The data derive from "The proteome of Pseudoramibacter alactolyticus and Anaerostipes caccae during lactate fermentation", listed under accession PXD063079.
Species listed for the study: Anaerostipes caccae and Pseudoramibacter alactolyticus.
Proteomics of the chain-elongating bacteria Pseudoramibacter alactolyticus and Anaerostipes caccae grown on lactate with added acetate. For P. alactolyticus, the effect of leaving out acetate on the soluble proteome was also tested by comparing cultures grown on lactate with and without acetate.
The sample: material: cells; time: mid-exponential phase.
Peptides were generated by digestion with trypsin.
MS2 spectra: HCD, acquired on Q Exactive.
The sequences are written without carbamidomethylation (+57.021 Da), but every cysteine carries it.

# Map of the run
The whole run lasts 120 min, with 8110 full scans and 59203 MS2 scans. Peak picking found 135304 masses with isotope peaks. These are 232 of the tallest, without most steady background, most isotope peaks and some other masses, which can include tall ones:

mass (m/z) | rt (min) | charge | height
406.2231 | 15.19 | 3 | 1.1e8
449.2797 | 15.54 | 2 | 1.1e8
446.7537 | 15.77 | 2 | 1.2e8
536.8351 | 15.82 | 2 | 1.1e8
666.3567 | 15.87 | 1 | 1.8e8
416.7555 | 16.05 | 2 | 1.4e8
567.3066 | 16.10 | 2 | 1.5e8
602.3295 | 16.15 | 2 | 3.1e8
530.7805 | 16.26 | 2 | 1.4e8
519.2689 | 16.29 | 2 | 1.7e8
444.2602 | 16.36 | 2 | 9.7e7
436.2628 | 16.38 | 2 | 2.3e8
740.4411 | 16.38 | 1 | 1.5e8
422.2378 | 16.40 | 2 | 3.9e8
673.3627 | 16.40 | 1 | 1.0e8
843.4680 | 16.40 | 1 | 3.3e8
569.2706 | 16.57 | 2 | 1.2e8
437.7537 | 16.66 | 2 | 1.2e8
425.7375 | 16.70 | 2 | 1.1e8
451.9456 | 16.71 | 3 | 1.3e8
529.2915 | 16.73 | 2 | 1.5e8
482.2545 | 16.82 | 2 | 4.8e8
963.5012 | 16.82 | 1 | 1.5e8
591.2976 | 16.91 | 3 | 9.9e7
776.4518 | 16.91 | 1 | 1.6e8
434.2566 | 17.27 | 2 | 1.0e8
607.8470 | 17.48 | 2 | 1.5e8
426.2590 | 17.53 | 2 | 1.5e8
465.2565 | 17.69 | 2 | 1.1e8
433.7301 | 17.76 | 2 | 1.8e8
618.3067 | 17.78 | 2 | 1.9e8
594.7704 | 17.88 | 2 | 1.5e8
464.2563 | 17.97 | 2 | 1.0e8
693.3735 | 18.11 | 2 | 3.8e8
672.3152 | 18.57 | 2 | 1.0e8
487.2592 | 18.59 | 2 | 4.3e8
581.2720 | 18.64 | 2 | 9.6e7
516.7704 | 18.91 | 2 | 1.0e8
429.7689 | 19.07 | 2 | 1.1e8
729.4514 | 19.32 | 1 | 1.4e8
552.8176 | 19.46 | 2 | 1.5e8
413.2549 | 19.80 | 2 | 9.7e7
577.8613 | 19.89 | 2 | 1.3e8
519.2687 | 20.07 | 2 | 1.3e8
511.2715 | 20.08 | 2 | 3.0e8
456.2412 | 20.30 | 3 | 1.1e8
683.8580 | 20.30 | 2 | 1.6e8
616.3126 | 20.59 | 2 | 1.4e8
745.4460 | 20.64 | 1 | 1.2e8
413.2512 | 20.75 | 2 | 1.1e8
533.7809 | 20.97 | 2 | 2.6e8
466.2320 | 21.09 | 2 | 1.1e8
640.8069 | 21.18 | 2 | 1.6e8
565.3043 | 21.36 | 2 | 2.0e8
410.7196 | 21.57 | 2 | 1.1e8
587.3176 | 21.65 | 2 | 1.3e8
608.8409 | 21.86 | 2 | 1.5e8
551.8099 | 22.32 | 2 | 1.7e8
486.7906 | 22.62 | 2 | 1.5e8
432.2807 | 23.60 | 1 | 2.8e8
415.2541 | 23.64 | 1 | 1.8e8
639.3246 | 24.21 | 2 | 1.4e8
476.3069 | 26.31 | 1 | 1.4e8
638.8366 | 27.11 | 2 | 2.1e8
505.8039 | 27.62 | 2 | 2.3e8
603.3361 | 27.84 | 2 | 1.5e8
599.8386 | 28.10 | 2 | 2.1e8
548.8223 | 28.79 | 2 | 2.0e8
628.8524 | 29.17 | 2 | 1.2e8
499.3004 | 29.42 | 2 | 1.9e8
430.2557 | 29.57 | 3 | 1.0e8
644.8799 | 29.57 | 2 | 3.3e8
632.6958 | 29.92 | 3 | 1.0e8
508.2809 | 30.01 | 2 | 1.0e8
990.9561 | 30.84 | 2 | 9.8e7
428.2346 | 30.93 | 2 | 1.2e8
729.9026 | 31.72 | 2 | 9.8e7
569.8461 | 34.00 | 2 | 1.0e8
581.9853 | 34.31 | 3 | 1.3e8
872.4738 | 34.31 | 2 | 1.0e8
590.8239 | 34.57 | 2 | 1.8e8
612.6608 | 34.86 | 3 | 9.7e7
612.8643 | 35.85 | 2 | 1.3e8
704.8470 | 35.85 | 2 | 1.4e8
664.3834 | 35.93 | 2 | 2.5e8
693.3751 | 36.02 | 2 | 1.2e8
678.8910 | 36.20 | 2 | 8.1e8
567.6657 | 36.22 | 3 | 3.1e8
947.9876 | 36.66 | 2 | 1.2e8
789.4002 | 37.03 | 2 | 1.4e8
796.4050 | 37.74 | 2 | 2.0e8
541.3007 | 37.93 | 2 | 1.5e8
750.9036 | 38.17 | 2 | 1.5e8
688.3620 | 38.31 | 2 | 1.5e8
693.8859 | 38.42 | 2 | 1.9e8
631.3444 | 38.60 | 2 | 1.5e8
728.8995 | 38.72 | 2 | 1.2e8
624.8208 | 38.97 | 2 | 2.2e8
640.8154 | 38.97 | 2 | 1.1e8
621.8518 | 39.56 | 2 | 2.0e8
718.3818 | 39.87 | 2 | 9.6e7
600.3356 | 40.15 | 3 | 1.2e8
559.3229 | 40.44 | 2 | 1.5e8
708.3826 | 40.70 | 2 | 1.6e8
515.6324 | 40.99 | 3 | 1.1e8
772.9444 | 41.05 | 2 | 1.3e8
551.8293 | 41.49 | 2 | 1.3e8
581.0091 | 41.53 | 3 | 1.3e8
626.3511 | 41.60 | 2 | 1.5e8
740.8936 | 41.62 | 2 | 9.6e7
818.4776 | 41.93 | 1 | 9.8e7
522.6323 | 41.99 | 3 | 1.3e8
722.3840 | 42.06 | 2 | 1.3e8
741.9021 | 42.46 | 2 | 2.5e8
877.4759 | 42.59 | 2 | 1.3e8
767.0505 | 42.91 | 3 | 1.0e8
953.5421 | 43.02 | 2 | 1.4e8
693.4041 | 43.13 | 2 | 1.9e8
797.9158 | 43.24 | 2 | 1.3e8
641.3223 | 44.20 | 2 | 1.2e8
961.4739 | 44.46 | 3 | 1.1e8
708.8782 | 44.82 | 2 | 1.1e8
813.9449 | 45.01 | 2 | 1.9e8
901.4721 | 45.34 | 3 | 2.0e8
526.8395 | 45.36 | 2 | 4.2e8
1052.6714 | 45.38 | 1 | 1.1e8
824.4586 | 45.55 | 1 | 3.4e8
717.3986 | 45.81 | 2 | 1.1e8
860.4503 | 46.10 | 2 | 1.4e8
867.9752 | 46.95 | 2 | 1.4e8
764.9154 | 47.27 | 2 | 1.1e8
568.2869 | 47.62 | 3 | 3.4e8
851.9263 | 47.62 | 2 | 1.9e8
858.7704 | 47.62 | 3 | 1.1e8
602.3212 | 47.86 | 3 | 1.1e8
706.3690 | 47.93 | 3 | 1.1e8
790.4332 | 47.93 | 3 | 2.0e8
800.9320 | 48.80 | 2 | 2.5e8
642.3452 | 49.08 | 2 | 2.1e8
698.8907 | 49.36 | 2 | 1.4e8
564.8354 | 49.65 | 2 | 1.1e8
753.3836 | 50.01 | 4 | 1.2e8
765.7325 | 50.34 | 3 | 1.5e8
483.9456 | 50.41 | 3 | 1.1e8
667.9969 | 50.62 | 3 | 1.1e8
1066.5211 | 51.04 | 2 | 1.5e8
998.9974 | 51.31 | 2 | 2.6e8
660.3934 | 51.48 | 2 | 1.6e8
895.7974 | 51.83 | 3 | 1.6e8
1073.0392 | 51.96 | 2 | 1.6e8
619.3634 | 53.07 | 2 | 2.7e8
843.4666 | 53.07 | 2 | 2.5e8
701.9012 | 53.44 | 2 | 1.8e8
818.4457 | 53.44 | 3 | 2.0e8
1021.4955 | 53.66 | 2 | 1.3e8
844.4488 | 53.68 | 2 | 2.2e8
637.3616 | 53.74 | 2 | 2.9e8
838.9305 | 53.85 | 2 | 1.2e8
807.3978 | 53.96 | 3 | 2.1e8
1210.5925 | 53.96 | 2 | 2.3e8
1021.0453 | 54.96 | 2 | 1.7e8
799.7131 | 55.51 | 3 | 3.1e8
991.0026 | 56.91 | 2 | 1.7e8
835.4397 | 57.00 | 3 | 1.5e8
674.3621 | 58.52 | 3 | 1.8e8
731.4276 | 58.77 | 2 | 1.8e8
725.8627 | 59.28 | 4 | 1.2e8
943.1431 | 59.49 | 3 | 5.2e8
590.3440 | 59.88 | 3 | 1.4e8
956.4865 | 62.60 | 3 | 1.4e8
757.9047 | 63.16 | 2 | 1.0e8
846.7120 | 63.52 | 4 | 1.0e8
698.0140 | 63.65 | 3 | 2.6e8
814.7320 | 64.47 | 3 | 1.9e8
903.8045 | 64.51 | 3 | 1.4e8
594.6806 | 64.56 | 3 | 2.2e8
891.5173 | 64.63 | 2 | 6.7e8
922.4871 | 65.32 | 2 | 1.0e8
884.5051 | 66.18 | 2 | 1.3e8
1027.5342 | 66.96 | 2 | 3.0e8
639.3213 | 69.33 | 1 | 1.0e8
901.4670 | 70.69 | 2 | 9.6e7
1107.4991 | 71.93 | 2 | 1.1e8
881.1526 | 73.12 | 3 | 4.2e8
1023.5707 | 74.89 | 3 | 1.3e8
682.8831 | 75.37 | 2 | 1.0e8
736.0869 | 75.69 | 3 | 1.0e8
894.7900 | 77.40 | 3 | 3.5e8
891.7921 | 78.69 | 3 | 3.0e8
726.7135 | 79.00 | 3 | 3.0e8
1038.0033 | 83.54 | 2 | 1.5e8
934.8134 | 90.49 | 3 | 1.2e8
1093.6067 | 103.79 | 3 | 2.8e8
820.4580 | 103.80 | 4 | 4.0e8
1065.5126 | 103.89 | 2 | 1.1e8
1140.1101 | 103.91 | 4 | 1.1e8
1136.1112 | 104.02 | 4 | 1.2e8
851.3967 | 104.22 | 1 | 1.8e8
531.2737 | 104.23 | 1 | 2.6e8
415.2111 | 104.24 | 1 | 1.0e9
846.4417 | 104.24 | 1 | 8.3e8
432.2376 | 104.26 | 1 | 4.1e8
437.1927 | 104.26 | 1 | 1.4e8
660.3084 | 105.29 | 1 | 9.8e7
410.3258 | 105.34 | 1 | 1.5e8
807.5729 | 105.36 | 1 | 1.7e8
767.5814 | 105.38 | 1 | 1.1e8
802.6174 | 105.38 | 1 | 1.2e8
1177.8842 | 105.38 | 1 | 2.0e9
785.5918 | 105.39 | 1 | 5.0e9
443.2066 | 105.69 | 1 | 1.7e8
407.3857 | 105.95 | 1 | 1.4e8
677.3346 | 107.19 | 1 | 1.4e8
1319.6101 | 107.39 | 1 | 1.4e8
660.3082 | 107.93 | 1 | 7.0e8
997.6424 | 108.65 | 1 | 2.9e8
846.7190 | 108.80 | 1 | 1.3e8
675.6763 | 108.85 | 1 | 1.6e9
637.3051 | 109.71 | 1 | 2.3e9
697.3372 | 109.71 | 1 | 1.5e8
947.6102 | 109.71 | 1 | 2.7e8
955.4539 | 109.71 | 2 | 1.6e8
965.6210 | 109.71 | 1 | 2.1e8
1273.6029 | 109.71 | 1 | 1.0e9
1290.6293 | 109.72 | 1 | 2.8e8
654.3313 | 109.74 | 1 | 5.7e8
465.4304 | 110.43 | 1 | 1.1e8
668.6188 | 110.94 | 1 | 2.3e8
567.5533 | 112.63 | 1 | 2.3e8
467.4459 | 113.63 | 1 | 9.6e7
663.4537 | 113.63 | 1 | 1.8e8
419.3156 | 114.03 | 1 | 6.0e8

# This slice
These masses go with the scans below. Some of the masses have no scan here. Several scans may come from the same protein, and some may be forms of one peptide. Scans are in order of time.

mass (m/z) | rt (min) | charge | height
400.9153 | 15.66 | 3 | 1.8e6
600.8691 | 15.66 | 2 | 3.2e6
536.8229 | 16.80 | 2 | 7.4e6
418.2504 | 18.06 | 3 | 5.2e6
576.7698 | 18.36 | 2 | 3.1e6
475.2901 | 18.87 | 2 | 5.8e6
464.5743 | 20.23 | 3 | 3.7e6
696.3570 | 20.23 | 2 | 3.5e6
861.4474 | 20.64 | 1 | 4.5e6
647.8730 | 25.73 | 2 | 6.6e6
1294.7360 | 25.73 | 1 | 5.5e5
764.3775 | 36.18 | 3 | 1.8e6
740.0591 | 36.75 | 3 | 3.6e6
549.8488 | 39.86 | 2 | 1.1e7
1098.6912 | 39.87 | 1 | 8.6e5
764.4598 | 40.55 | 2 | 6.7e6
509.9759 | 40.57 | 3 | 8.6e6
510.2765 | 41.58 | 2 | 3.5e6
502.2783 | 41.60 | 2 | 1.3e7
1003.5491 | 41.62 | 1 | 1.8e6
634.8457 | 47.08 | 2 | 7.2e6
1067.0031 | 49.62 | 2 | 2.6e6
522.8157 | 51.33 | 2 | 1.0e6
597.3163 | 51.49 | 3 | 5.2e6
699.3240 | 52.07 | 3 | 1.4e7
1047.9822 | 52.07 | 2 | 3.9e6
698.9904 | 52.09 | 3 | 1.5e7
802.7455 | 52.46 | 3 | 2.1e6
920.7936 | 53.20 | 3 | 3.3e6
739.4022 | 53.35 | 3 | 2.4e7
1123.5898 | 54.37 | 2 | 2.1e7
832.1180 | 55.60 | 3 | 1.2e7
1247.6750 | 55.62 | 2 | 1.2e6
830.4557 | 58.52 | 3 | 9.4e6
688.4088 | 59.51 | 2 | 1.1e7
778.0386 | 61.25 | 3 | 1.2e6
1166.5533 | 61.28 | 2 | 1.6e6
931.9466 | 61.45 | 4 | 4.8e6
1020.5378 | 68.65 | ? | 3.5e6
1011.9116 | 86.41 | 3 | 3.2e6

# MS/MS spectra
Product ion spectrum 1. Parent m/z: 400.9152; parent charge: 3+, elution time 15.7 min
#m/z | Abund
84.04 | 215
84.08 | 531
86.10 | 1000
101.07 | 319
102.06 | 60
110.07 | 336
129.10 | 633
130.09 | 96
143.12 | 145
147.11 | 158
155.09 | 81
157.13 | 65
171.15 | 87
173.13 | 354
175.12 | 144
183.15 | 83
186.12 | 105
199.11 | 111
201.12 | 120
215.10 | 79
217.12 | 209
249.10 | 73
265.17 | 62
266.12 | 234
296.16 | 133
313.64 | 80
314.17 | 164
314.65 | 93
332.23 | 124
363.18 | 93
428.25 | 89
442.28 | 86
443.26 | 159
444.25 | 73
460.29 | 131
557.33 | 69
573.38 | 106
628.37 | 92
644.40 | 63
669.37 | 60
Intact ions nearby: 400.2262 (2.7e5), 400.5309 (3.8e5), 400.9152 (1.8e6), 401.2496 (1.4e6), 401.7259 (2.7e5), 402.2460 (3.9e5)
Match: TVKDIALQGKK (confident)
Protein: Phosphoglycerate kinase (pgk, E6MEK8)
Peak identities:
immonium Q-NH3	84.04
immonium K-NH3	84.08
immonium L/I	86.10
immonium Q	101.07
y1-H2O	129.10
y1-NH3	130.09
y1	147.11
a2	173.13
b2	201.12
y3	332.23
y8-NH3²⁺	428.25
y4-H2O	442.28
y4-NH3	443.26
b4	444.25
y4	460.29
b5	557.33
y5	573.38
b6	628.37
y6	644.40

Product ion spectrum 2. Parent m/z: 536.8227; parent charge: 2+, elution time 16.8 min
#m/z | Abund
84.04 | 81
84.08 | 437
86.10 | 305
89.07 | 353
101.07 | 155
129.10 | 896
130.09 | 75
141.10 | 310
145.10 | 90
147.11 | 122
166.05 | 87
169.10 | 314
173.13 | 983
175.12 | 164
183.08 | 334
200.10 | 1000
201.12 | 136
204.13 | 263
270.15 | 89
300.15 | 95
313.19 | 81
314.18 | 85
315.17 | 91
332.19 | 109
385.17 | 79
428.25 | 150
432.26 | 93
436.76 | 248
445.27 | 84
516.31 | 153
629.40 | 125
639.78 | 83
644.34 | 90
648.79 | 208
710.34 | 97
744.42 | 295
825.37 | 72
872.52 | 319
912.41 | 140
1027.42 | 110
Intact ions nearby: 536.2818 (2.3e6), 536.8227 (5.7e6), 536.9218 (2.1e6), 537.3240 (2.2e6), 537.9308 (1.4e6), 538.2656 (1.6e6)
Against scan 1, this peptide measures about 128.09 Da lighter. The peaks in common include scan 1's b2 and y1. Moved by the same mass: scan 1's y3 to 204.13 (y2 here), y4 to 332.19 (y3 here), y5 to 445.27 (y4 here), y6 to 516.31 (y5 here).
Match: TVKDIALQGK (confident)
Protein: Phosphoglycerate kinase (pgk, E6MEK8)
Peak identities:
immonium Q-NH3	84.04
immonium K-NH3	84.08
immonium L/I	86.10
immonium Q	101.07
y1-H2O	129.10
y1-NH3	130.09
y1	147.11
a2	173.13
b2	201.12
y2	204.13
int(DIA)	300.15
y3-H2O	314.18
y3-NH3	315.17
y3	332.19
y4-NH3	428.25
y8²⁺	436.76
y4	445.27
y5	516.31
y6	629.40
y7	744.42
y8	872.52
Looks chimeric with: AQIPATDSDYDREK [z=3] - b2 200.10, b3 313.19, y3 432.26, y5 710.34, y6 825.37, y7 912.41

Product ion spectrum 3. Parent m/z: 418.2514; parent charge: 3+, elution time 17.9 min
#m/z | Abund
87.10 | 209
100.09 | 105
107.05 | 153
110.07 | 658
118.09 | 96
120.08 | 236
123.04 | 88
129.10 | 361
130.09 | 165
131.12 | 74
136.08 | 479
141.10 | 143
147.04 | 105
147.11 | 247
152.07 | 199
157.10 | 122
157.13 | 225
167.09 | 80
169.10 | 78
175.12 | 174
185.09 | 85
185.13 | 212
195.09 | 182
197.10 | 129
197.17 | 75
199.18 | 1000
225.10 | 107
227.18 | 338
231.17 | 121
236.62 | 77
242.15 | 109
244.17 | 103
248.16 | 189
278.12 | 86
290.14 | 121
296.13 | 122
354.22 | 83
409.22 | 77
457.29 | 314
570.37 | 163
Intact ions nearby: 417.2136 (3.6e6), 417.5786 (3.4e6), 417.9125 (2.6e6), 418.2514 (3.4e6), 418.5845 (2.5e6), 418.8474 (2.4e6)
Match: GRPEIK(ac)AALQK (possible) or GTIRKTSFLTK at M+1 (unlikely)
Protein: histidine kinase (HMP0721_0144, E6MDR2), if the peptide is right
Peak identities (best match):
y1-H2O	129.10
y1-NH3	130.09
y1	147.11
b2-NH3	197.10

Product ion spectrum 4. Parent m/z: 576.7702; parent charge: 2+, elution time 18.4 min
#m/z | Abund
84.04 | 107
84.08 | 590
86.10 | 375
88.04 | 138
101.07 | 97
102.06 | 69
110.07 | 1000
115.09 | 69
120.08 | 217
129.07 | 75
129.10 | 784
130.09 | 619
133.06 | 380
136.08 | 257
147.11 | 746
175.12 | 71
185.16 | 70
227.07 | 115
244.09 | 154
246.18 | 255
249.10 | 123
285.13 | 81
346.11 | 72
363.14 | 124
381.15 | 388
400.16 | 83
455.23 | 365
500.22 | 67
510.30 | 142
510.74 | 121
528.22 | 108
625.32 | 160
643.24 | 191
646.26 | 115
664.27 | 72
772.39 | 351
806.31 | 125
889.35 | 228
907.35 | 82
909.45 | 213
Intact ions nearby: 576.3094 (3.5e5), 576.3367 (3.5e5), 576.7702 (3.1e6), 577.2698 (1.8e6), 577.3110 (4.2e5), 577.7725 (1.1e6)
Match: DQHFDYTVK (confident)
Protein: ABC transporter, substrate-binding protein, family 3 (HMP0721_1730, E6MI25)
Peak identities:
immonium Q-NH3	84.04
immonium K-NH3	84.08
a1	88.04
immonium Q	101.07
immonium H	110.07
immonium F	120.08
y1-H2O	129.10
y1-NH3	130.09
immonium Y	136.08
y1	147.11
b2-NH3	227.07
b2	244.09
y2	246.18
int(HF)	285.13
b3-H2O	363.14
b3	381.15
int(HFD)	400.16
y7²⁺	455.23
a4	500.22
y8-NH3²⁺	510.74
b4	528.22
y5	625.32
b5	643.24
y6	772.39
b6	806.31
b7-H2O	889.35
y7	909.45

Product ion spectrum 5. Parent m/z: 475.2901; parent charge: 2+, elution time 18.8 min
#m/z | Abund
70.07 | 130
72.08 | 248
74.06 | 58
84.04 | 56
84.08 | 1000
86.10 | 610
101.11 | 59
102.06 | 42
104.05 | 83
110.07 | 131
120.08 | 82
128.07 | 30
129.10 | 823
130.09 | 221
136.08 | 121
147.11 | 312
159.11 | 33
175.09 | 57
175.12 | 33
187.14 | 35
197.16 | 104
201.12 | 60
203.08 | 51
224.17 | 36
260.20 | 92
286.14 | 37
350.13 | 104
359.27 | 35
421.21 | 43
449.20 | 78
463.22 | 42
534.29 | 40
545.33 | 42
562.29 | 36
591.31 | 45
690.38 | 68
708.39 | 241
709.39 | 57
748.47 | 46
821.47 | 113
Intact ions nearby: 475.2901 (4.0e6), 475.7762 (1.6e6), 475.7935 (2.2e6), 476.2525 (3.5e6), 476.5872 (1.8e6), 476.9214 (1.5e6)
Match: KLYADVIK (confident)
Protein: Phosphoglycerate kinase (pgk, E6MEK8)
Peak identities:
immonium V	72.08
immonium K-NH3	84.08
immonium L/I	86.10
a1	101.11
y1-H2O	129.10
y1-NH3	130.09
immonium Y	136.08
y1	147.11
b2-H2O	224.17
y2	260.20
int(ADV)	286.14
int(YAD)	350.13
y3	359.27
int(YADV)	449.20
int(LYAD)	463.22
y5	545.33
b5	591.31
b6	690.38
y6	708.39
y7	821.47

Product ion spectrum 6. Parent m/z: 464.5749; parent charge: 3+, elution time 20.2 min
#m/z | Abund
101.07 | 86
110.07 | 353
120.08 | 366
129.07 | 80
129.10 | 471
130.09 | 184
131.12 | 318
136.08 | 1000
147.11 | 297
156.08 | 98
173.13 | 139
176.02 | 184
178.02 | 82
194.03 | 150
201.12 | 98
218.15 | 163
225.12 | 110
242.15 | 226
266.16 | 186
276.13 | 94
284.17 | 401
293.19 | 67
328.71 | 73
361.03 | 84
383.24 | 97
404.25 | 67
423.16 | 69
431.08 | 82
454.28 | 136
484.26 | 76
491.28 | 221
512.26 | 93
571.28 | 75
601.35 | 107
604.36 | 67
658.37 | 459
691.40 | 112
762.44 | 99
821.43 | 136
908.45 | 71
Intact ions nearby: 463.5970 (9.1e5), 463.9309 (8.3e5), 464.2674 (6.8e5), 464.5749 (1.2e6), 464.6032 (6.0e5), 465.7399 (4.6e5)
Match: LQAGNSYGFAVHK (confident)
Protein: ABC transporter, substrate-binding protein, family 3 (HMP0721_1730, E6MI25)
Peak identities:
immonium Q	101.07
immonium H	110.07
immonium F	120.08
int(AG)	129.07
y1-H2O	129.10
y1-NH3	130.09
immonium Y	136.08
y1	147.11
b2-NH3	225.12
b2	242.15
y2-H2O	266.16
int(GFA)	276.13
y2	284.17
y3	383.24
y4	454.28
b6	571.28
y5	601.35
y6	658.37
y7	821.43
y8	908.45

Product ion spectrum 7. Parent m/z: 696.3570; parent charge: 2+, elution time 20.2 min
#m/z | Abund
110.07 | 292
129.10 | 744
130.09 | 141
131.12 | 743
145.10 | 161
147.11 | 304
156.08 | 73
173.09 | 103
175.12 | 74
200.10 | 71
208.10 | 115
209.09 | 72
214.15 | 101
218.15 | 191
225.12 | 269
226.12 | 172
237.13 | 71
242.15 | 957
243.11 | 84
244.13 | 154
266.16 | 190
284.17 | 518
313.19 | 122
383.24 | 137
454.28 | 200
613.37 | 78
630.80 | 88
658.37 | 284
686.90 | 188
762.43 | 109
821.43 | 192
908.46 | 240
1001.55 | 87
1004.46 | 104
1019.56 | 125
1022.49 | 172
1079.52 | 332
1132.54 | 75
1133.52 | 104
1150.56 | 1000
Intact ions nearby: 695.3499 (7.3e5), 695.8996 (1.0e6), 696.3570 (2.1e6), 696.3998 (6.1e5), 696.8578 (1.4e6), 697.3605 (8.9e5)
The same neutral mass as scan 6, at another charge and at about the same time. Recurring here: that scan's b2, y1, y2, y3, y4, y6, y7 and y8.
Match: LQAGNSYGFAVHK (confident)
Protein: ABC transporter, substrate-binding protein, family 3 (HMP0721_1730, E6MI25)
Peak identities:
immonium H	110.07
y1-H2O	129.10
y1-NH3	130.09
y1	147.11
int(QA)	200.10
a2	214.15
b2-NH3	225.12
int(VH)	237.13
b2	242.15
int(AGN)	243.11
y2-H2O	266.16
y2	284.17
b3	313.19
y3	383.24
y4	454.28
y12-H2O²⁺	630.80
y6	658.37
y7	821.43
y8	908.46
y10	1079.52
y11	1150.56

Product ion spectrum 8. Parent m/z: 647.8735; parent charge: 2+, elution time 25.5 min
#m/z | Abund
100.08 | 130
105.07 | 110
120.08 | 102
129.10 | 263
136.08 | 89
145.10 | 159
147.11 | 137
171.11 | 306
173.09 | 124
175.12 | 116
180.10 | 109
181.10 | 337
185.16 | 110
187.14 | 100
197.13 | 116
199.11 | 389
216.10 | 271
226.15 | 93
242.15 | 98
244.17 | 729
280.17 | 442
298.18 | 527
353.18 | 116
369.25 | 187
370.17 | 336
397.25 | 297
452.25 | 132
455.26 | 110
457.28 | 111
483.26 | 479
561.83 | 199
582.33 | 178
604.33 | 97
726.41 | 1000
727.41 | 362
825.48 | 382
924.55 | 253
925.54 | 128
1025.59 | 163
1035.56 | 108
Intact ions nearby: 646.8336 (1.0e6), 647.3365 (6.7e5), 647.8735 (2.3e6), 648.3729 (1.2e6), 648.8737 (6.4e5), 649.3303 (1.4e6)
Match: ATPTVVPSNAIPK (confident)
Protein: Phosphoglycerate kinase (pgk, E6MEK8)
Peak identities:
y1-H2O	129.10
a2	145.10
y1	147.11
b2	173.09
y2-H2O	226.15
a3	242.15
y2	244.17
int(PTV-H2O)	280.17
int(PTV)	298.18
b4-H2O	353.18
int(PSNA)	370.17
int(PTVV)	397.25
b5-H2O	452.25
int(PSNAI)	483.26
y11²⁺	561.83
y7	726.41
y8	825.48
y9	924.55

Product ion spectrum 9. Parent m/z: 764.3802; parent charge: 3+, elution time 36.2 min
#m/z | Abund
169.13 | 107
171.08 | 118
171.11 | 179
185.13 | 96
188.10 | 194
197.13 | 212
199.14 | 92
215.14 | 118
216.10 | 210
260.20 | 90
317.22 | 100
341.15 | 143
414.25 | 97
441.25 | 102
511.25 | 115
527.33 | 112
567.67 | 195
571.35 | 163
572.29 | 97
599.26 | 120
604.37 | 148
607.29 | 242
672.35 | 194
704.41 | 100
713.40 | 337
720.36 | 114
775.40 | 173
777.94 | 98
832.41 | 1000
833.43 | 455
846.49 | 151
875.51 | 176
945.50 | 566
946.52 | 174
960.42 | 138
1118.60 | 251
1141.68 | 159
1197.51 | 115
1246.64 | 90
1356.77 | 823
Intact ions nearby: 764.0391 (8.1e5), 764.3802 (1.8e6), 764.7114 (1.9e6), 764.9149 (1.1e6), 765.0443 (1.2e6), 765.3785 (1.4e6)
Match: AVAQAMADSDATTIIGGGDSAAAVK (probable)
Protein: Phosphoglycerate kinase (pgk, E6MEK8)
Peak identities:
b2	171.11
y3	317.22
b5	441.25
b6	572.29
y9	775.40
y10	832.41
y11	945.50
b10	960.42

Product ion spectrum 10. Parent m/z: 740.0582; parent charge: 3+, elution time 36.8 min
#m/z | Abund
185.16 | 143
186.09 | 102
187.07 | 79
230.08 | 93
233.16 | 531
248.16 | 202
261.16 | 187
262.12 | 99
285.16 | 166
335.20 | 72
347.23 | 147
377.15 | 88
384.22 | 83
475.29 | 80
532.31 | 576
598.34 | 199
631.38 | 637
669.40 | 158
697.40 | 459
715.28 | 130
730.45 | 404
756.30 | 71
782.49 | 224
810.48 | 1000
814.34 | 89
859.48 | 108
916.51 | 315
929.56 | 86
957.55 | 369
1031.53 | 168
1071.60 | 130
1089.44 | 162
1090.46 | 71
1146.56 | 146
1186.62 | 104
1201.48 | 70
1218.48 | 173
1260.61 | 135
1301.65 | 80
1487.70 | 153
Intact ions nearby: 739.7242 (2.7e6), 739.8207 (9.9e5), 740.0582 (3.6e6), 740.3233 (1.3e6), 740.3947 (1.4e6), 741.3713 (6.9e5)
Match: VLNRDVIFNDDGEVVGQVTK at M+1 (confident)
Protein: Phosphoglycerate kinase (pgk, E6MEK8)
Peak identities:
a2	185.16
int(GQ)	186.09
int(GE)	187.07
int(ND)	230.08
int(IF-CO)	233.16
y2	248.16
int(IF)	261.16
int(FN)	262.12
int(VGQ)	285.16
y3	347.23
int(FND)	377.15
int(VVGQ)	384.22
y4	475.29
y5	532.31
b5	598.34
y6	631.38
a6	669.40
b6	697.40
y7	730.45
a7	782.49
b7	810.48
y8	859.48
y9	916.51
a8	929.56
b8	957.55
y10	1031.53
b9	1071.60
y11	1146.56
b10	1186.62
y12	1260.61
b11	1301.65
b13	1487.70

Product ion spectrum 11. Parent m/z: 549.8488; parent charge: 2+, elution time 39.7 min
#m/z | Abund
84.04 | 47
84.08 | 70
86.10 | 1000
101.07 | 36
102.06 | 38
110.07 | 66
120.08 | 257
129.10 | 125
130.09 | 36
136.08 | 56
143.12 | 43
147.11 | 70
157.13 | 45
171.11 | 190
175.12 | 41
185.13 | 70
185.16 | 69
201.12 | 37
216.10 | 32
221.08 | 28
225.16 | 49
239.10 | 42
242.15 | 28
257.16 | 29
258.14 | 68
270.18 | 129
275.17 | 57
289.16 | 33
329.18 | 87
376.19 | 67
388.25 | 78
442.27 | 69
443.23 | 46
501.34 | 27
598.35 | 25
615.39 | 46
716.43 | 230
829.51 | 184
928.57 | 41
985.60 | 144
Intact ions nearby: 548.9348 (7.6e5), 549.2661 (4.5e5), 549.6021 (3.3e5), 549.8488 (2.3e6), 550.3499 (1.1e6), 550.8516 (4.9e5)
Match: IGVITNLLQK (confident)
Protein: Phosphoglycerate kinase (pgk, E6MEK8)
Peak identities:
immonium Q-NH3	84.04
immonium K-NH3	84.08
immonium L/I	86.10
immonium Q	101.07
y1-H2O	129.10
y1-NH3	130.09
a2	143.12
y1	147.11
b2	171.11
int(TN)	216.10
int(LQ)	242.15
y2-H2O	257.16
y2-NH3	258.14
b3	270.18
y2	275.17
int(ITN)	329.18
y3	388.25
int(ITNL)	442.27
y4	501.34
b6	598.35
y5	615.39
y6	716.43
y7	829.51
y9	985.60

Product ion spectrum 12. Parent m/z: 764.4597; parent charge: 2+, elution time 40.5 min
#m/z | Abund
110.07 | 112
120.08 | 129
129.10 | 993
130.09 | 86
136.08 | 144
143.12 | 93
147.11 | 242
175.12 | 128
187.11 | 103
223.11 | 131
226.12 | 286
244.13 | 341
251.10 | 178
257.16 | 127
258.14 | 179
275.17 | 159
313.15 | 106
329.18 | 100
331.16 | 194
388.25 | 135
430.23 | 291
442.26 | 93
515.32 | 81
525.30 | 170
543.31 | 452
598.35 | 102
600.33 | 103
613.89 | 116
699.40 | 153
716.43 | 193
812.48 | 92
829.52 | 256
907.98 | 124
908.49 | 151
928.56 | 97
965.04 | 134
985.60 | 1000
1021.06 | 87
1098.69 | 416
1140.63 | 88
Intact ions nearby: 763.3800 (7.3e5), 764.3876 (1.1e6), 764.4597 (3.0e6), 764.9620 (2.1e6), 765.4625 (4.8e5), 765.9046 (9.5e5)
Relative to scan 11, the neutral mass is about 429.22 Da heavier. Shared peaks include scan 11's y1, y2, y3, y6, y7 and y9. Moved by the same mass: scan 11's b2 to 600.33 (b6 here), b3 to 699.40 (b7 here).
Match: VSDKIGVITNLLQK (confident)
Protein: Phosphoglycerate kinase (pgk, E6MEK8)
Peak identities:
y1-H2O	129.10
y1-NH3	130.09
y1	147.11
b2	187.11
int(DK)	244.13
y2-H2O	257.16
y2-NH3	258.14
y2	275.17
int(SDK-H2O)	313.15
int(ITN)	329.18
int(SDK)	331.16
y3	388.25
b4	430.23
int(ITNL)	442.26
a5	515.32
b5-H2O	525.30
b5	543.31
y5-NH3	598.35
b6	600.33
y11²⁺	613.89
b7	699.40
y6	716.43
b8	812.48
y7	829.52
y8	928.56
y9	985.60
y10	1098.69

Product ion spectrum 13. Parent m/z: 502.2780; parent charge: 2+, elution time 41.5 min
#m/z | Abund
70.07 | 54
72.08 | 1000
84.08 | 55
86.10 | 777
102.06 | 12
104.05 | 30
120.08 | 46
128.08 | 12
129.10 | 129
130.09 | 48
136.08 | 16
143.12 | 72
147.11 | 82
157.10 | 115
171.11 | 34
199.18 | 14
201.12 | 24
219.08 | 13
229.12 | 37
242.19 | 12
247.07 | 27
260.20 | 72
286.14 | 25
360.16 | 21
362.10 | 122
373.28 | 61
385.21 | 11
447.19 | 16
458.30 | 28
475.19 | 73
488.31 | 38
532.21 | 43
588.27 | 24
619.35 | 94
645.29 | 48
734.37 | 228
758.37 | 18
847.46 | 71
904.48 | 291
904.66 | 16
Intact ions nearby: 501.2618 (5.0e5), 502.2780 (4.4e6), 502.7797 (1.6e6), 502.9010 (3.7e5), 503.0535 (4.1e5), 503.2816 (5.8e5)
Match: VGIDMDLLK (confident)
Protein: ABC transporter, substrate-binding protein, family 3 (HMP0721_1730, E6MI25)
Peak identities:
immonium V	72.08
immonium K-NH3	84.08
immonium L/I	86.10
immonium M	104.05
a2	129.10
y1-NH3	130.09
int(GI-CO)	143.12
y1	147.11
b2	157.10
int(GI)	171.11
int(ID-CO)	201.12
int(DM-CO)	219.08
int(ID)	229.12
a3	242.19
int(DM)	247.07
y2	260.20
int(GID)	286.14
int(IDM)	360.16
int(DMD)	362.10
y3	373.28
b4	385.21
int(IDMD)	475.19
y4	488.31
y5	619.35
y6	734.37
y7	847.46
y8	904.48

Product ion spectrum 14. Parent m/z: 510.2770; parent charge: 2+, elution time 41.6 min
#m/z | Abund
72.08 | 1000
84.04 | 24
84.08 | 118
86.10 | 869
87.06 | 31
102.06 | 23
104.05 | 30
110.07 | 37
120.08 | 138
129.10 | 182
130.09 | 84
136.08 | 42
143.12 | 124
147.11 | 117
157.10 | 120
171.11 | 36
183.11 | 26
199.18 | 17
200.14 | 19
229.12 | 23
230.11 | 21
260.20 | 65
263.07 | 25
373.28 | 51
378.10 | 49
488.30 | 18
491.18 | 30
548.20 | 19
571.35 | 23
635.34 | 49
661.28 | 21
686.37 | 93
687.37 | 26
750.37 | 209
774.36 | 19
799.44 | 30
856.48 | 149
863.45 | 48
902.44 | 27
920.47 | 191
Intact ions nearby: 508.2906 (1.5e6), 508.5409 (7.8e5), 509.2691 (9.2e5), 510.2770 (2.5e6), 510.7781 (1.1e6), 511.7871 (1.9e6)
Relative to scan 13, the neutral mass is about 16.00 Da heavier. Shared peaks include scan 13's b2, y1, y2, y3 and y4. Shifted by that mass: scan 13's y5 to 635.34, y6 to 750.37, y7 to 863.45, y8 to 920.47.
Match: VGIDM(ox)DLLK (confident)
Protein: ABC transporter, substrate-binding protein, family 3 (HMP0721_1730, E6MI25)
Peak identities:
immonium V	72.08
immonium K-NH3	84.08
immonium L/I	86.10
immonium M	104.05
a2	129.10
y1-NH3	130.09
int(GI-CO)	143.12
y1	147.11
b2	157.10
int(GI)	171.11
int(ID)	229.12
y2	260.20
int(DM(ox))	263.07
y3	373.28
int(DM(ox)D)	378.10
y4	488.30
int(IDM(ox)D)	491.18
y5-CH4SO	571.35
y5	635.34
y6-CH4SO	686.37
y6	750.37
y8-CH4SO	856.48
y7	863.45
y8	920.47

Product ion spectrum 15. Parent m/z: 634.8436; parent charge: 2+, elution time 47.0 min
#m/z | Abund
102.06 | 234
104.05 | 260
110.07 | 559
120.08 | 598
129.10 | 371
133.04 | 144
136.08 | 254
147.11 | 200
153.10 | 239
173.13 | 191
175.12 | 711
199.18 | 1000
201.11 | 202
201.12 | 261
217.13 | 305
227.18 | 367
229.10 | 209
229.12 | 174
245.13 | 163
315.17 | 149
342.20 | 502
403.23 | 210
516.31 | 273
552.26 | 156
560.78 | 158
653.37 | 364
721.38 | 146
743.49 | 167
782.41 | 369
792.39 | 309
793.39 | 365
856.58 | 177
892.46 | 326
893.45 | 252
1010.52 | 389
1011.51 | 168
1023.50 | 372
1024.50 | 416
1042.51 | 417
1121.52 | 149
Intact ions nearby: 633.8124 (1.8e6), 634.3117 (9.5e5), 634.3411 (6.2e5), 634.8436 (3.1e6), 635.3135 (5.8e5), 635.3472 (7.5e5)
Match: no confident match

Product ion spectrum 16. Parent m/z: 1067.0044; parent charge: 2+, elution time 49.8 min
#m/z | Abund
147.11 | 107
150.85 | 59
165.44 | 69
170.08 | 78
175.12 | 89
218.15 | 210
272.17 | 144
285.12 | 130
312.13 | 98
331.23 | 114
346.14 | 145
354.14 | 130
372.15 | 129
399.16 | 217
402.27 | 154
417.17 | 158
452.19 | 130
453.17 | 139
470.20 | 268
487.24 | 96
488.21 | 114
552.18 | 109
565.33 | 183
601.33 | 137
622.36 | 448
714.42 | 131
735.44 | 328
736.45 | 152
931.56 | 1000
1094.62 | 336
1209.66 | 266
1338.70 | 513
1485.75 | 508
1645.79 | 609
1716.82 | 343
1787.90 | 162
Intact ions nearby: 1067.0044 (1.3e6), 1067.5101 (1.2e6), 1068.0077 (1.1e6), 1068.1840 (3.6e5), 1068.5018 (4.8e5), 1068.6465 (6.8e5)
Match: SGNSAACFEDYPVLGYAIAK (confident)
Protein: ABC transporter, substrate-binding protein, family 3 (HMP0721_1730, E6MI25)
Peak identities:
y1	147.11
y2	218.15
y3	331.23
b4	346.14
b5-H2O	399.16
y4	402.27
b5	417.17
b6-H2O	470.20
b6	488.21
int(CFED)	552.18
y5	565.33
int(PVLGYA)	601.33
y6	622.36
y7	735.44
y9	931.56
y10	1094.62
y11	1209.66
y12	1338.70
y13	1485.75
y14	1645.79
y15	1716.82

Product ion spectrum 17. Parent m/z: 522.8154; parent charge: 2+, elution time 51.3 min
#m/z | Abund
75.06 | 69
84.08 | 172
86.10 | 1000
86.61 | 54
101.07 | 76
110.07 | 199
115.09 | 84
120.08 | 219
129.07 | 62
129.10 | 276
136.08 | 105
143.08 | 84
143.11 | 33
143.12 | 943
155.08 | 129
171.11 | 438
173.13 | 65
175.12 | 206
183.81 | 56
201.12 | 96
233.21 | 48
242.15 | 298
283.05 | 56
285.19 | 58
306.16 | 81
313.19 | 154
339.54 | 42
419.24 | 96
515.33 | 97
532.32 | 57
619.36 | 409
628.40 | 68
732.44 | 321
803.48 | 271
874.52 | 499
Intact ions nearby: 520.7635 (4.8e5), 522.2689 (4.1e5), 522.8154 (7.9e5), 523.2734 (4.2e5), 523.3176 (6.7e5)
Match: GIAALSLLMR (confident)
Protein: Farnesyl diphosphate synthase (HMP0721_0543, E6MEW0)
Peak identities:
immonium L/I	86.10
int(AA-CO)	115.09
int(AA)	143.08
a2	143.12
b2	171.11
int(LS-CO)	173.13
y1	175.12
int(LS)	201.12
b3	242.15
a4	285.19
y2	306.16
b4	313.19
y3	419.24
y4	532.32
y5	619.36
y6	732.44
y7	803.48
y8	874.52

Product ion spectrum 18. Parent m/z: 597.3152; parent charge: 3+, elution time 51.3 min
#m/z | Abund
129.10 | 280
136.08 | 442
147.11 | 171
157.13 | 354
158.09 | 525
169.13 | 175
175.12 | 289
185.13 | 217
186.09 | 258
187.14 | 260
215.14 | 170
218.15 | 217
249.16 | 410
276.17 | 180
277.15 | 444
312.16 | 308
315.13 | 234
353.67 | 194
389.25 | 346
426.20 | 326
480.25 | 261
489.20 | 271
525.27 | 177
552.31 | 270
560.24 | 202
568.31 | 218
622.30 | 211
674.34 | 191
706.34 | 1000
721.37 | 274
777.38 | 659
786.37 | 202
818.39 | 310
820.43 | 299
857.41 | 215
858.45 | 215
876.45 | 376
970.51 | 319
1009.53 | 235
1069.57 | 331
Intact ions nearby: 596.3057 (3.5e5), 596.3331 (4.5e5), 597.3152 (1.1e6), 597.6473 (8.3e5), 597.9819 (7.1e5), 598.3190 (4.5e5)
Match: LYLPVDNVVAPEFDAK (probable)
Protein: Phosphoglycerate kinase (pgk, E6MEK8)
Peak identities:
y1-H2O	129.10
immonium Y	136.08
y1	147.11
y2	218.15
a2	249.16
b2	277.15
int(PVD)	312.16
y6²⁺	353.67
int(PVDN)	426.20
y4	480.25
int(PEFD)	489.20
int(PVDNV)	525.27
int(PEFDA)	560.24
y6	706.34
y7	777.38
y8	876.45

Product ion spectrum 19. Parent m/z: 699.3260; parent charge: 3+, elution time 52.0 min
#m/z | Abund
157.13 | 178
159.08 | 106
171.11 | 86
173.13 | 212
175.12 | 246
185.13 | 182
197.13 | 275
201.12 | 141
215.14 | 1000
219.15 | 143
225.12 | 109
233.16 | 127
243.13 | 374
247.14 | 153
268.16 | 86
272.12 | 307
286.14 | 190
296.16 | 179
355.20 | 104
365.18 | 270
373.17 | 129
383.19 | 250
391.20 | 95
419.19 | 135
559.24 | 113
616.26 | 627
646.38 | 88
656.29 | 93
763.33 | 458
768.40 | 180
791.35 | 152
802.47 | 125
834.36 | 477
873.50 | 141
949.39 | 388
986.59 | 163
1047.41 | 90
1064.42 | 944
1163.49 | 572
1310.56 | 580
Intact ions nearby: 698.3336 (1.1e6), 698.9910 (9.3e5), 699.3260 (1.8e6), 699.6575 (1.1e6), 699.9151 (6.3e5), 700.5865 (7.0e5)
Match: ELASLGDVFVDDAFGSCHR at M+1 (confident)
Protein: Phosphoglycerate kinase (pgk, E6MEK8)
Peak identities:
int(LA-CO)	157.13
int(AS)	159.08
int(LG)	171.11
int(SL-CO)	173.13
y1	175.12
int(LA)	185.13
int(SL)	201.12
a2	215.14
int(VF-CO)	219.15
b2-H2O	225.12
b2	243.13
int(VF)	247.14
int(GDV)	272.12
int(LGD)	286.14
b3-H2O	296.16
int(SLGD)	373.17
b4-H2O	383.19
int(GDVF)	419.19
y4	559.24
y5	616.26
y6	763.33
y14²⁺	791.35
y7	834.36
y8	949.39
y9	1064.42
y10	1163.49
y11	1310.56

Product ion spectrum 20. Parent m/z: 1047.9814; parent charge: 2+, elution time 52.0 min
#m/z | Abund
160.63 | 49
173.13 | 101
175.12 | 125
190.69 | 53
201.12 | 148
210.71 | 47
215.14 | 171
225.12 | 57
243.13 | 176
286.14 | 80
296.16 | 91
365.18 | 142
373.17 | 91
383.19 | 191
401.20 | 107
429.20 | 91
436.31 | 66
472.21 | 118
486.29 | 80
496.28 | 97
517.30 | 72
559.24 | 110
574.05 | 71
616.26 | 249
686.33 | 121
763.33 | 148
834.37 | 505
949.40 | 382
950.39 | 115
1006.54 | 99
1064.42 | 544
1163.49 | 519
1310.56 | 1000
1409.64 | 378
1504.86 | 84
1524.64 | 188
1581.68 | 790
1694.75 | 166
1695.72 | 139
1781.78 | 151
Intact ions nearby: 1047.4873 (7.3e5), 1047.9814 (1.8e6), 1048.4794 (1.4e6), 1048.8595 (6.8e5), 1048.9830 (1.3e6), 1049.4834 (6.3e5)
Match: ELASLGDVFVDDAFGSCHR (confident)
Protein: Phosphoglycerate kinase (pgk, E6MEK8)
Peak identities:
int(SL-CO)	173.13
y1	175.12
int(SL)	201.12
a2	215.14
b2-H2O	225.12
b2	243.13
int(LGD)	286.14
b3-H2O	296.16
int(SLGD)	373.17
b4-H2O	383.19
b4	401.20
y3	472.21
b5-H2O	496.28
y4	559.24
y5	616.26
b7	686.33
y6	763.33
y7	834.37
y8	949.40
y9	1064.42
y10	1163.49
y11	1310.56
y12	1409.64
y13	1524.64
y14	1581.68
y15	1694.75
y16	1781.78

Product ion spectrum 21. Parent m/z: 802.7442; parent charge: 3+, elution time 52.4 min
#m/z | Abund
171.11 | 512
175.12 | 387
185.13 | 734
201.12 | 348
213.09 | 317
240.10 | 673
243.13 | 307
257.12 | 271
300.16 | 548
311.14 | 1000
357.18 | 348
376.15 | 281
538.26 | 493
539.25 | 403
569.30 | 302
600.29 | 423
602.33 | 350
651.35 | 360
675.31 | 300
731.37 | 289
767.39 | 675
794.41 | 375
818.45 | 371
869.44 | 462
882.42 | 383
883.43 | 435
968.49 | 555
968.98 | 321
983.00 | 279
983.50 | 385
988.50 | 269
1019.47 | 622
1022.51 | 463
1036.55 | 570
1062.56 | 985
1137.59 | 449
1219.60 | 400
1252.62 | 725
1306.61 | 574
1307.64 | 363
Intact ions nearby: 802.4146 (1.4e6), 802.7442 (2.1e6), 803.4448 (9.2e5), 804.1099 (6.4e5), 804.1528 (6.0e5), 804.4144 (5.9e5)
Match: QQAIDIIEEIDTGGKTFEQAAK at M+1 (probable)
Protein: PPIC-type PPIASE domain protein (HMP0721_0640, E6MF57)
Peak identities:
y2-NH3	201.12
b2-NH3	240.10
b2	257.12
int(AID)	300.16
b3-NH3	311.14
b5-H2O	538.26
b5-NH3	539.25
y11²⁺	569.30
b6-H2O	651.35
y7	794.41
y18²⁺	983.00
y18²⁺+i	983.50
b9-H2O	1022.51
y10	1036.55
y11	1137.59
y12	1252.62

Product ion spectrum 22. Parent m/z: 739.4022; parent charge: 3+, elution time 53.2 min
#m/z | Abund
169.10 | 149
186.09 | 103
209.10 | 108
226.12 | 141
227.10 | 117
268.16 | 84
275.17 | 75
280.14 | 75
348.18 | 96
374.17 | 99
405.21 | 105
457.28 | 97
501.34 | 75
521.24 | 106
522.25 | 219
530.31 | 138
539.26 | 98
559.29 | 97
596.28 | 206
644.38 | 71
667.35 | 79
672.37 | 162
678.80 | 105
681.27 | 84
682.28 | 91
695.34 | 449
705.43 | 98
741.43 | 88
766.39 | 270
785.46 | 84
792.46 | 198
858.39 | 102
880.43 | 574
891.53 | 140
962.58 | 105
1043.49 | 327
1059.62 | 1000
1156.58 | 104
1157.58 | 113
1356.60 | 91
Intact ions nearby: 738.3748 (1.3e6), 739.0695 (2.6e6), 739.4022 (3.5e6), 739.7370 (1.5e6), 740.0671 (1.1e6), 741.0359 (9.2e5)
Match: AHASTAGVANYLPAVSGFLIQK at M+1 (confident)
Protein: Phosphoglycerate kinase (pgk, E6MEK8)
Peak identities:
int(PA)	169.10
int(AN)	186.09
b2	209.10
int(PAV)	268.16
y2	275.17
b3	280.14
b8²⁺	348.18
int(SGFL)	405.21
y4	501.34
b6-H2O	521.24
b11²⁺	522.25
y10²⁺	530.31
b6	539.26
int(PAVSGF)	559.29
b7	596.28
a8	667.35
b8	695.34
y6	705.43
b9	766.39
y7	792.46
b10	880.43
y8	891.53
y9	962.58
b11	1043.49
y10	1059.62
b12	1156.58
b12+i	1157.58

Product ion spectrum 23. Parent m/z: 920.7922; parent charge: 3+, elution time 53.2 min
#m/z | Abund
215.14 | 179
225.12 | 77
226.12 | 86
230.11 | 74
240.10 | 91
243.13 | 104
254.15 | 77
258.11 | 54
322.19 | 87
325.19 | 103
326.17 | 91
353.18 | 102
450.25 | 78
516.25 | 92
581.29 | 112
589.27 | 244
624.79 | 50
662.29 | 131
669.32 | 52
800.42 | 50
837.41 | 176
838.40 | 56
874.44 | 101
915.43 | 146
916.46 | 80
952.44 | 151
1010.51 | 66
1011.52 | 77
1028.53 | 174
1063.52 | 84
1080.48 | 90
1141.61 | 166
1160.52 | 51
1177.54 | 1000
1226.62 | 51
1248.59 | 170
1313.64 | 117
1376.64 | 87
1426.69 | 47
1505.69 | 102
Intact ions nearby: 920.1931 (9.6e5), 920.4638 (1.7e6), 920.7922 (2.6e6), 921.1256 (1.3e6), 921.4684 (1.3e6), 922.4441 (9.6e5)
Match: EITQSQLDLLIEQAPQDQQMQFR at M+1 (confident)
Protein: PPIC-type PPIASE domain protein (HMP0721_0640, E6MF57)
Peak identities:
a2	215.14
b2-H2O	225.12
int(PQ)	226.12
int(TQ)	230.11
int(EQ-H2O)	240.10
b2	243.13
int(EQ)	258.11
y2	322.19
b3-H2O	326.17
y3	450.25
y4	581.29
y9²⁺	589.27
y10²⁺	624.79
b6-H2O	669.32
b7	800.42
y6	837.41
b8	915.43
y7	952.44
b9-H2O	1010.51
b9-H2O+i	1011.52
b9	1028.53
y8	1080.48
b10	1141.61
y9-NH3	1160.52
y9	1177.54
y10	1248.59
y11	1376.64
y12	1505.69

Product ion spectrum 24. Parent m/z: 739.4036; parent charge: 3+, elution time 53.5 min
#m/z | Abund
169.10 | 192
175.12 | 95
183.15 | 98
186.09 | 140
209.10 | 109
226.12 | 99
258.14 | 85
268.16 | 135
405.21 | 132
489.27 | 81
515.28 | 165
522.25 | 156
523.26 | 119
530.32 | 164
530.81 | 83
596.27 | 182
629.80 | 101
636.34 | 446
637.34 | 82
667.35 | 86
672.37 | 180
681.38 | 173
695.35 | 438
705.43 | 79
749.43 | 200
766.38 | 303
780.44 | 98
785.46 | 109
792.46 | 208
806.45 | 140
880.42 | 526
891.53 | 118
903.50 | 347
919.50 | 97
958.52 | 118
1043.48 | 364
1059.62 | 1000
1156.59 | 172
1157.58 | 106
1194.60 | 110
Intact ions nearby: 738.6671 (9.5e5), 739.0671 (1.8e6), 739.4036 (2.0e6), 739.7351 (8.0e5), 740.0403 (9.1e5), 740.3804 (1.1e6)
Match: AHASTAGVANYLPAVSGFLIQK at M+1 (probable)
Protein: Phosphoglycerate kinase (pgk, E6MEK8)
Peak identities:
int(PA)	169.10
int(AN)	186.09
b2	209.10
y2-NH3	258.14
int(PAV)	268.16
int(SGFL)	405.21
b11²⁺	522.25
y10²⁺	530.32
b7	596.27
a8	667.35
b8	695.35
y6	705.43
b9	766.38
y7	792.46
b10	880.42
y8	891.53
b11	1043.48
y10	1059.62

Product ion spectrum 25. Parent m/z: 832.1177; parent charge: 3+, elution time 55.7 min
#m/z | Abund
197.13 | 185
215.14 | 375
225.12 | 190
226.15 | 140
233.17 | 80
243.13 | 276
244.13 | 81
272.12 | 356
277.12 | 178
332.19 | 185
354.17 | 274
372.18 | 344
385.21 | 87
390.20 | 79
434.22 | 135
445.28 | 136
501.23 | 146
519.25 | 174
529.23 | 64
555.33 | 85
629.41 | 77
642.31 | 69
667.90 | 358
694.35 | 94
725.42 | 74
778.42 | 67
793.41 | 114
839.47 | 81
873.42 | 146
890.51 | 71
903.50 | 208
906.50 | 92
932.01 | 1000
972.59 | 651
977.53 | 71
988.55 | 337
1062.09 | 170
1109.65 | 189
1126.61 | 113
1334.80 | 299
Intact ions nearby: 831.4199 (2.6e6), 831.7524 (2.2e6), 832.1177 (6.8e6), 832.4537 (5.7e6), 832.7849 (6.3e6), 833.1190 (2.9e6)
Match: ELEFIGGALDDPKHPFVAILGGAK (confident)
Protein: Phosphoglycerate kinase (pgk, E6MEK8)
Peak identities:
a2	215.14
b2-H2O	225.12
int(PK)	226.15
b2	243.13
int(EF)	277.12
y4	332.19
b3-H2O	354.17
b3	372.18
int(LEF)	390.20
y5	445.28
b4-H2O	501.23
b4	519.25
y11²⁺	555.33
y13²⁺	667.90
y14²⁺	725.42
y16²⁺	839.47
y18²⁺	903.50
y19²⁺	932.01
y10	972.59
y20²⁺	988.55
y21²⁺	1062.09
y11	1109.65
y22²⁺	1126.61
y13	1334.80

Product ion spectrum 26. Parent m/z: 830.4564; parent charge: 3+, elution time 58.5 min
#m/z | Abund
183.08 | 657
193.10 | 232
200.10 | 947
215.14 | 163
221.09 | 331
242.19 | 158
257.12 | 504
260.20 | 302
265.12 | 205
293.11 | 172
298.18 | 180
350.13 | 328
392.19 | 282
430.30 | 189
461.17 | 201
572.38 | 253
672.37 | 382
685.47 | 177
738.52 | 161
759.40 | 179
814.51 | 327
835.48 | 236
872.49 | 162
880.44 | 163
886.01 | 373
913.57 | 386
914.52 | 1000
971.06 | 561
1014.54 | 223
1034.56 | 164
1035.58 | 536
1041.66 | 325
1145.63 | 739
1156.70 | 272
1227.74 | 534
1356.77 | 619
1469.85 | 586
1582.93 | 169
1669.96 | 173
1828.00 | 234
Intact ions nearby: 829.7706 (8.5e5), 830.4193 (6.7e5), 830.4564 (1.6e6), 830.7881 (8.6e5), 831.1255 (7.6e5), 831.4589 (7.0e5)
Match: AQGYEIGTSLLEADKVELAAGLLK (confident)
Protein: Phosphoglycerate kinase (pgk, E6MEK8)
Peak identities:
b2-NH3	183.08
int(GY-CO)	193.10
b2	200.10
int(GY)	221.09
y2-H2O	242.19
b3	257.12
y2	260.20
int(YE-CO)	265.12
int(YE)	293.11
int(GYE)	350.13
y4	430.30
y6	572.38
y7	685.47
y8	814.51
y16²⁺	835.48
y17²⁺	886.01
y9	913.57
y18²⁺	914.52
y19²⁺	971.06
y20²⁺	1035.58
y10	1041.66
y22²⁺	1145.63
y11	1156.70
y12	1227.74
y13	1356.77
y14	1469.85
y15	1582.93
y16	1669.96

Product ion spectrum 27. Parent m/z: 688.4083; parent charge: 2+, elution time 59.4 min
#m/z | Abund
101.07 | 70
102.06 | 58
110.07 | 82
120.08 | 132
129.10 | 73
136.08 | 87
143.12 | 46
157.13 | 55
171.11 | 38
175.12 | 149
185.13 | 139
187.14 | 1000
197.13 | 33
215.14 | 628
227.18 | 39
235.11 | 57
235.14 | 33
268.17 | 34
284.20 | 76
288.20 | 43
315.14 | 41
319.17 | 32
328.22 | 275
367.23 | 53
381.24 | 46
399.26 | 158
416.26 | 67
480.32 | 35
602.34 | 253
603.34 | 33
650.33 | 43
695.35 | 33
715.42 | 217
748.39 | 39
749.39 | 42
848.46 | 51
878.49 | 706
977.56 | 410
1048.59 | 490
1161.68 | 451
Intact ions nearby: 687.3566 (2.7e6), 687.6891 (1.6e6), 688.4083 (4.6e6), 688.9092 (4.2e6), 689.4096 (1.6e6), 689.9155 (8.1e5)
Match: unidentified

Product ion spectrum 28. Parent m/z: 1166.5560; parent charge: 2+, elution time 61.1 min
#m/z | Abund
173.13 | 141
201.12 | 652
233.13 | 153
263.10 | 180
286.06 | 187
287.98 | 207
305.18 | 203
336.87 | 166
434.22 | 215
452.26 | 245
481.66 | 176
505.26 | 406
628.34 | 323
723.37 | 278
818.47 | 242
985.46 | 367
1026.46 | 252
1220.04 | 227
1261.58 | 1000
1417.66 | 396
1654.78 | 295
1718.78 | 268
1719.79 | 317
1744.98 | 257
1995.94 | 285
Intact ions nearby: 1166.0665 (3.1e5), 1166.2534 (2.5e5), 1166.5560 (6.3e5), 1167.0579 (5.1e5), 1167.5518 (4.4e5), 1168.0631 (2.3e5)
Match: TVIWNGPM(ox)GVFEFDAFAEGTK (probable)
Protein: Phosphoglycerate kinase (pgk, E6MEK8)
Peak identities:
a2	173.13
b2	201.12
int(FD)	263.10
y3	305.18
y4	434.22
y5	505.26
y7	723.37
y9	985.46
y11	1261.58
y13	1417.66
y16-CH4SO	1654.78
y16	1718.78
y16+i	1719.79

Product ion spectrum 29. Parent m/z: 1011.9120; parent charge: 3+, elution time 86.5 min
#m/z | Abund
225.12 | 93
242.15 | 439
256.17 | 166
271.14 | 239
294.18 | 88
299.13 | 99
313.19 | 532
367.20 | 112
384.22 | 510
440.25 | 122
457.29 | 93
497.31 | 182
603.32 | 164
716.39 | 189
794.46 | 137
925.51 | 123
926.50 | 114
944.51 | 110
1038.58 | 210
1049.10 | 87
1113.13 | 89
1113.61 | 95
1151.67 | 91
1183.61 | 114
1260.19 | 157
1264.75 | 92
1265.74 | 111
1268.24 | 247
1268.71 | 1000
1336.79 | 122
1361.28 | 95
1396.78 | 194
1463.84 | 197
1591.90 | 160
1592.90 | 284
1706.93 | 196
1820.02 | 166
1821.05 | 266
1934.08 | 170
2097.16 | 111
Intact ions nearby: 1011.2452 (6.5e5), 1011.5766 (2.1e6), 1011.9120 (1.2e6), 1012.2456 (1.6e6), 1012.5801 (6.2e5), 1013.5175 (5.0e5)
Match: IQAALPTIQYILDQGAALILMSHLGRPK at M+2 (likely) or IQAALPTIQ(deam)YILDQGAALILMSHLGRPK at M+1 (unlikely)
Protein: Phosphoglycerate kinase (pgk, E6MEK8)
Peak identities (best match):
b2-NH3	225.12
b2	242.15
int(AAL)	256.17
int(QAA)	271.14
b3	313.19
b4-NH3	367.20
b4	384.22
y4	457.29
b5	497.31
int(PTIQY)	603.32
int(PTIQYI)	716.39
y7	794.46
y8	925.51
y9	1038.58
y10	1151.67
y11	1264.75
y14	1463.84
y15	1591.90
y15+i	1592.90
y16	1706.93
y17	1820.02

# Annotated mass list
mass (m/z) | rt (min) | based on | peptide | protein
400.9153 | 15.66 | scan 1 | TVKDIALQGKK | pgk
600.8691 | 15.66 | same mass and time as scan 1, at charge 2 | TVKDIALQGKK | pgk
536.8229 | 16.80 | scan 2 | TVKDIALQGK | pgk
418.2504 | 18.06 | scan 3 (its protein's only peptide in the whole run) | GRPEIK(ac)AALQK (only a guess) | histidine kinase (E6MDR2), if the peptide is right (rests on one peptide)
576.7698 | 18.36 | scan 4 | DQHFDYTVK | ABC transporter, substrate-binding protein, family 3 (E6MI25)
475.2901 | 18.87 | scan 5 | KLYADVIK | pgk
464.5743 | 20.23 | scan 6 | LQAGNSYGFAVHK | ABC transporter, substrate-binding protein, family 3 (E6MI25)
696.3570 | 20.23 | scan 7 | LQAGNSYGFAVHK | ABC transporter, substrate-binding protein, family 3 (E6MI25)
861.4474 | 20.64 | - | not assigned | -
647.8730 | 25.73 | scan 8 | ATPTVVPSNAIPK | pgk
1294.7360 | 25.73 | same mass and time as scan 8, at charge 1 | ATPTVVPSNAIPK | pgk
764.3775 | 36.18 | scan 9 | AVAQAMADSDATTIIGGGDSAAAVK | pgk
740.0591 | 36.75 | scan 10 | VLNRDVIFNDDGEVVGQVTK at M+1 | pgk
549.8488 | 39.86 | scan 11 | IGVITNLLQK | pgk
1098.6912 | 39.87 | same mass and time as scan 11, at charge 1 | IGVITNLLQK | pgk
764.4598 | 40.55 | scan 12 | VSDKIGVITNLLQK | pgk
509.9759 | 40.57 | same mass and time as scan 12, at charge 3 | VSDKIGVITNLLQK | pgk
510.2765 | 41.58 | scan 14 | VGIDM(ox)DLLK | ABC transporter, substrate-binding protein, family 3 (E6MI25)
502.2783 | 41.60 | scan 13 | VGIDMDLLK | ABC transporter, substrate-binding protein, family 3 (E6MI25)
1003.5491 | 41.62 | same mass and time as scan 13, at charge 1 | VGIDMDLLK | ABC transporter, substrate-binding protein, family 3 (E6MI25)
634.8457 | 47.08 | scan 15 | not assigned | -
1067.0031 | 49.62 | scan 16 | SGNSAACFEDYPVLGYAIAK | ABC transporter, substrate-binding protein, family 3 (E6MI25)
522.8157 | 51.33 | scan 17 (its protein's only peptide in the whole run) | GIAALSLLMR | Farnesyl diphosphate synthase (E6MEW0) (rests on one peptide)
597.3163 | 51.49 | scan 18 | LYLPVDNVVAPEFDAK | pgk
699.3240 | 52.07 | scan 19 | ELASLGDVFVDDAFGSCHR at M+1 | pgk
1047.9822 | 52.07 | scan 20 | ELASLGDVFVDDAFGSCHR | pgk
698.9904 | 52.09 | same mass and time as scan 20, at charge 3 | ELASLGDVFVDDAFGSCHR | pgk
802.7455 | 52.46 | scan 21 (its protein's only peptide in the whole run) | QQAIDIIEEIDTGGKTFEQAAK at M+1 | PPIC-type PPIASE domain protein (E6MF57) (rests on one peptide)
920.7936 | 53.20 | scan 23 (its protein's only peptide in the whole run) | EITQSQLDLLIEQAPQDQQMQFR at M+1 | PPIC-type PPIASE domain protein (E6MF57) (rests on one peptide)
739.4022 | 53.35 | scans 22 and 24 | AHASTAGVANYLPAVSGFLIQK at M+1 | pgk
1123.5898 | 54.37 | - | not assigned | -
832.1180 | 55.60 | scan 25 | ELEFIGGALDDPKHPFVAILGGAK | pgk
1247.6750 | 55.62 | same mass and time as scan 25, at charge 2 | ELEFIGGALDDPKHPFVAILGGAK | pgk
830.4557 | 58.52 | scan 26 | AQGYEIGTSLLEADKVELAAGLLK | pgk
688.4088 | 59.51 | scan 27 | not assigned | -
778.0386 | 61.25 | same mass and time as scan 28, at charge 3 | TVIWNGPM(ox)GVFEFDAFAEGTK | pgk
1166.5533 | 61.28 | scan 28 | TVIWNGPM(ox)GVFEFDAFAEGTK | pgk
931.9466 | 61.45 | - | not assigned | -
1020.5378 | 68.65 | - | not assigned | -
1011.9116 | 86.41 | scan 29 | IQAALPTIQYILDQGAALILMSHLGRPK at M+2 (uncertain) | pgk

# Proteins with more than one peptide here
- Scans 1, 2, 5, 8, 9, 10, 11, 12, 18, 19, 20, 22, 24, 25, 26, 28 and 29: 15 peptides of Phosphoglycerate kinase (pgk, E6MEK8). These scans cover residues 4-14, 37-64, 83-102, 135-213, 230-253, 262-290, 303-310 and 314-359 of its 395 residues.
- Scans 4, 6, 7, 13, 14 and 16: 4 peptides of ABC transporter, substrate-binding protein, family 3 (HMP0721_1730, E6MI25). These scans cover residues 59-67, 72-80, 184-203 and 213-225 of its 259 residues.
- Scans 21 and 23: 2 peptides of PPIC-type PPIASE domain protein (HMP0721_0640, E6MF57). These scans cover residues 26-48 and 140-161 of its 266 residues.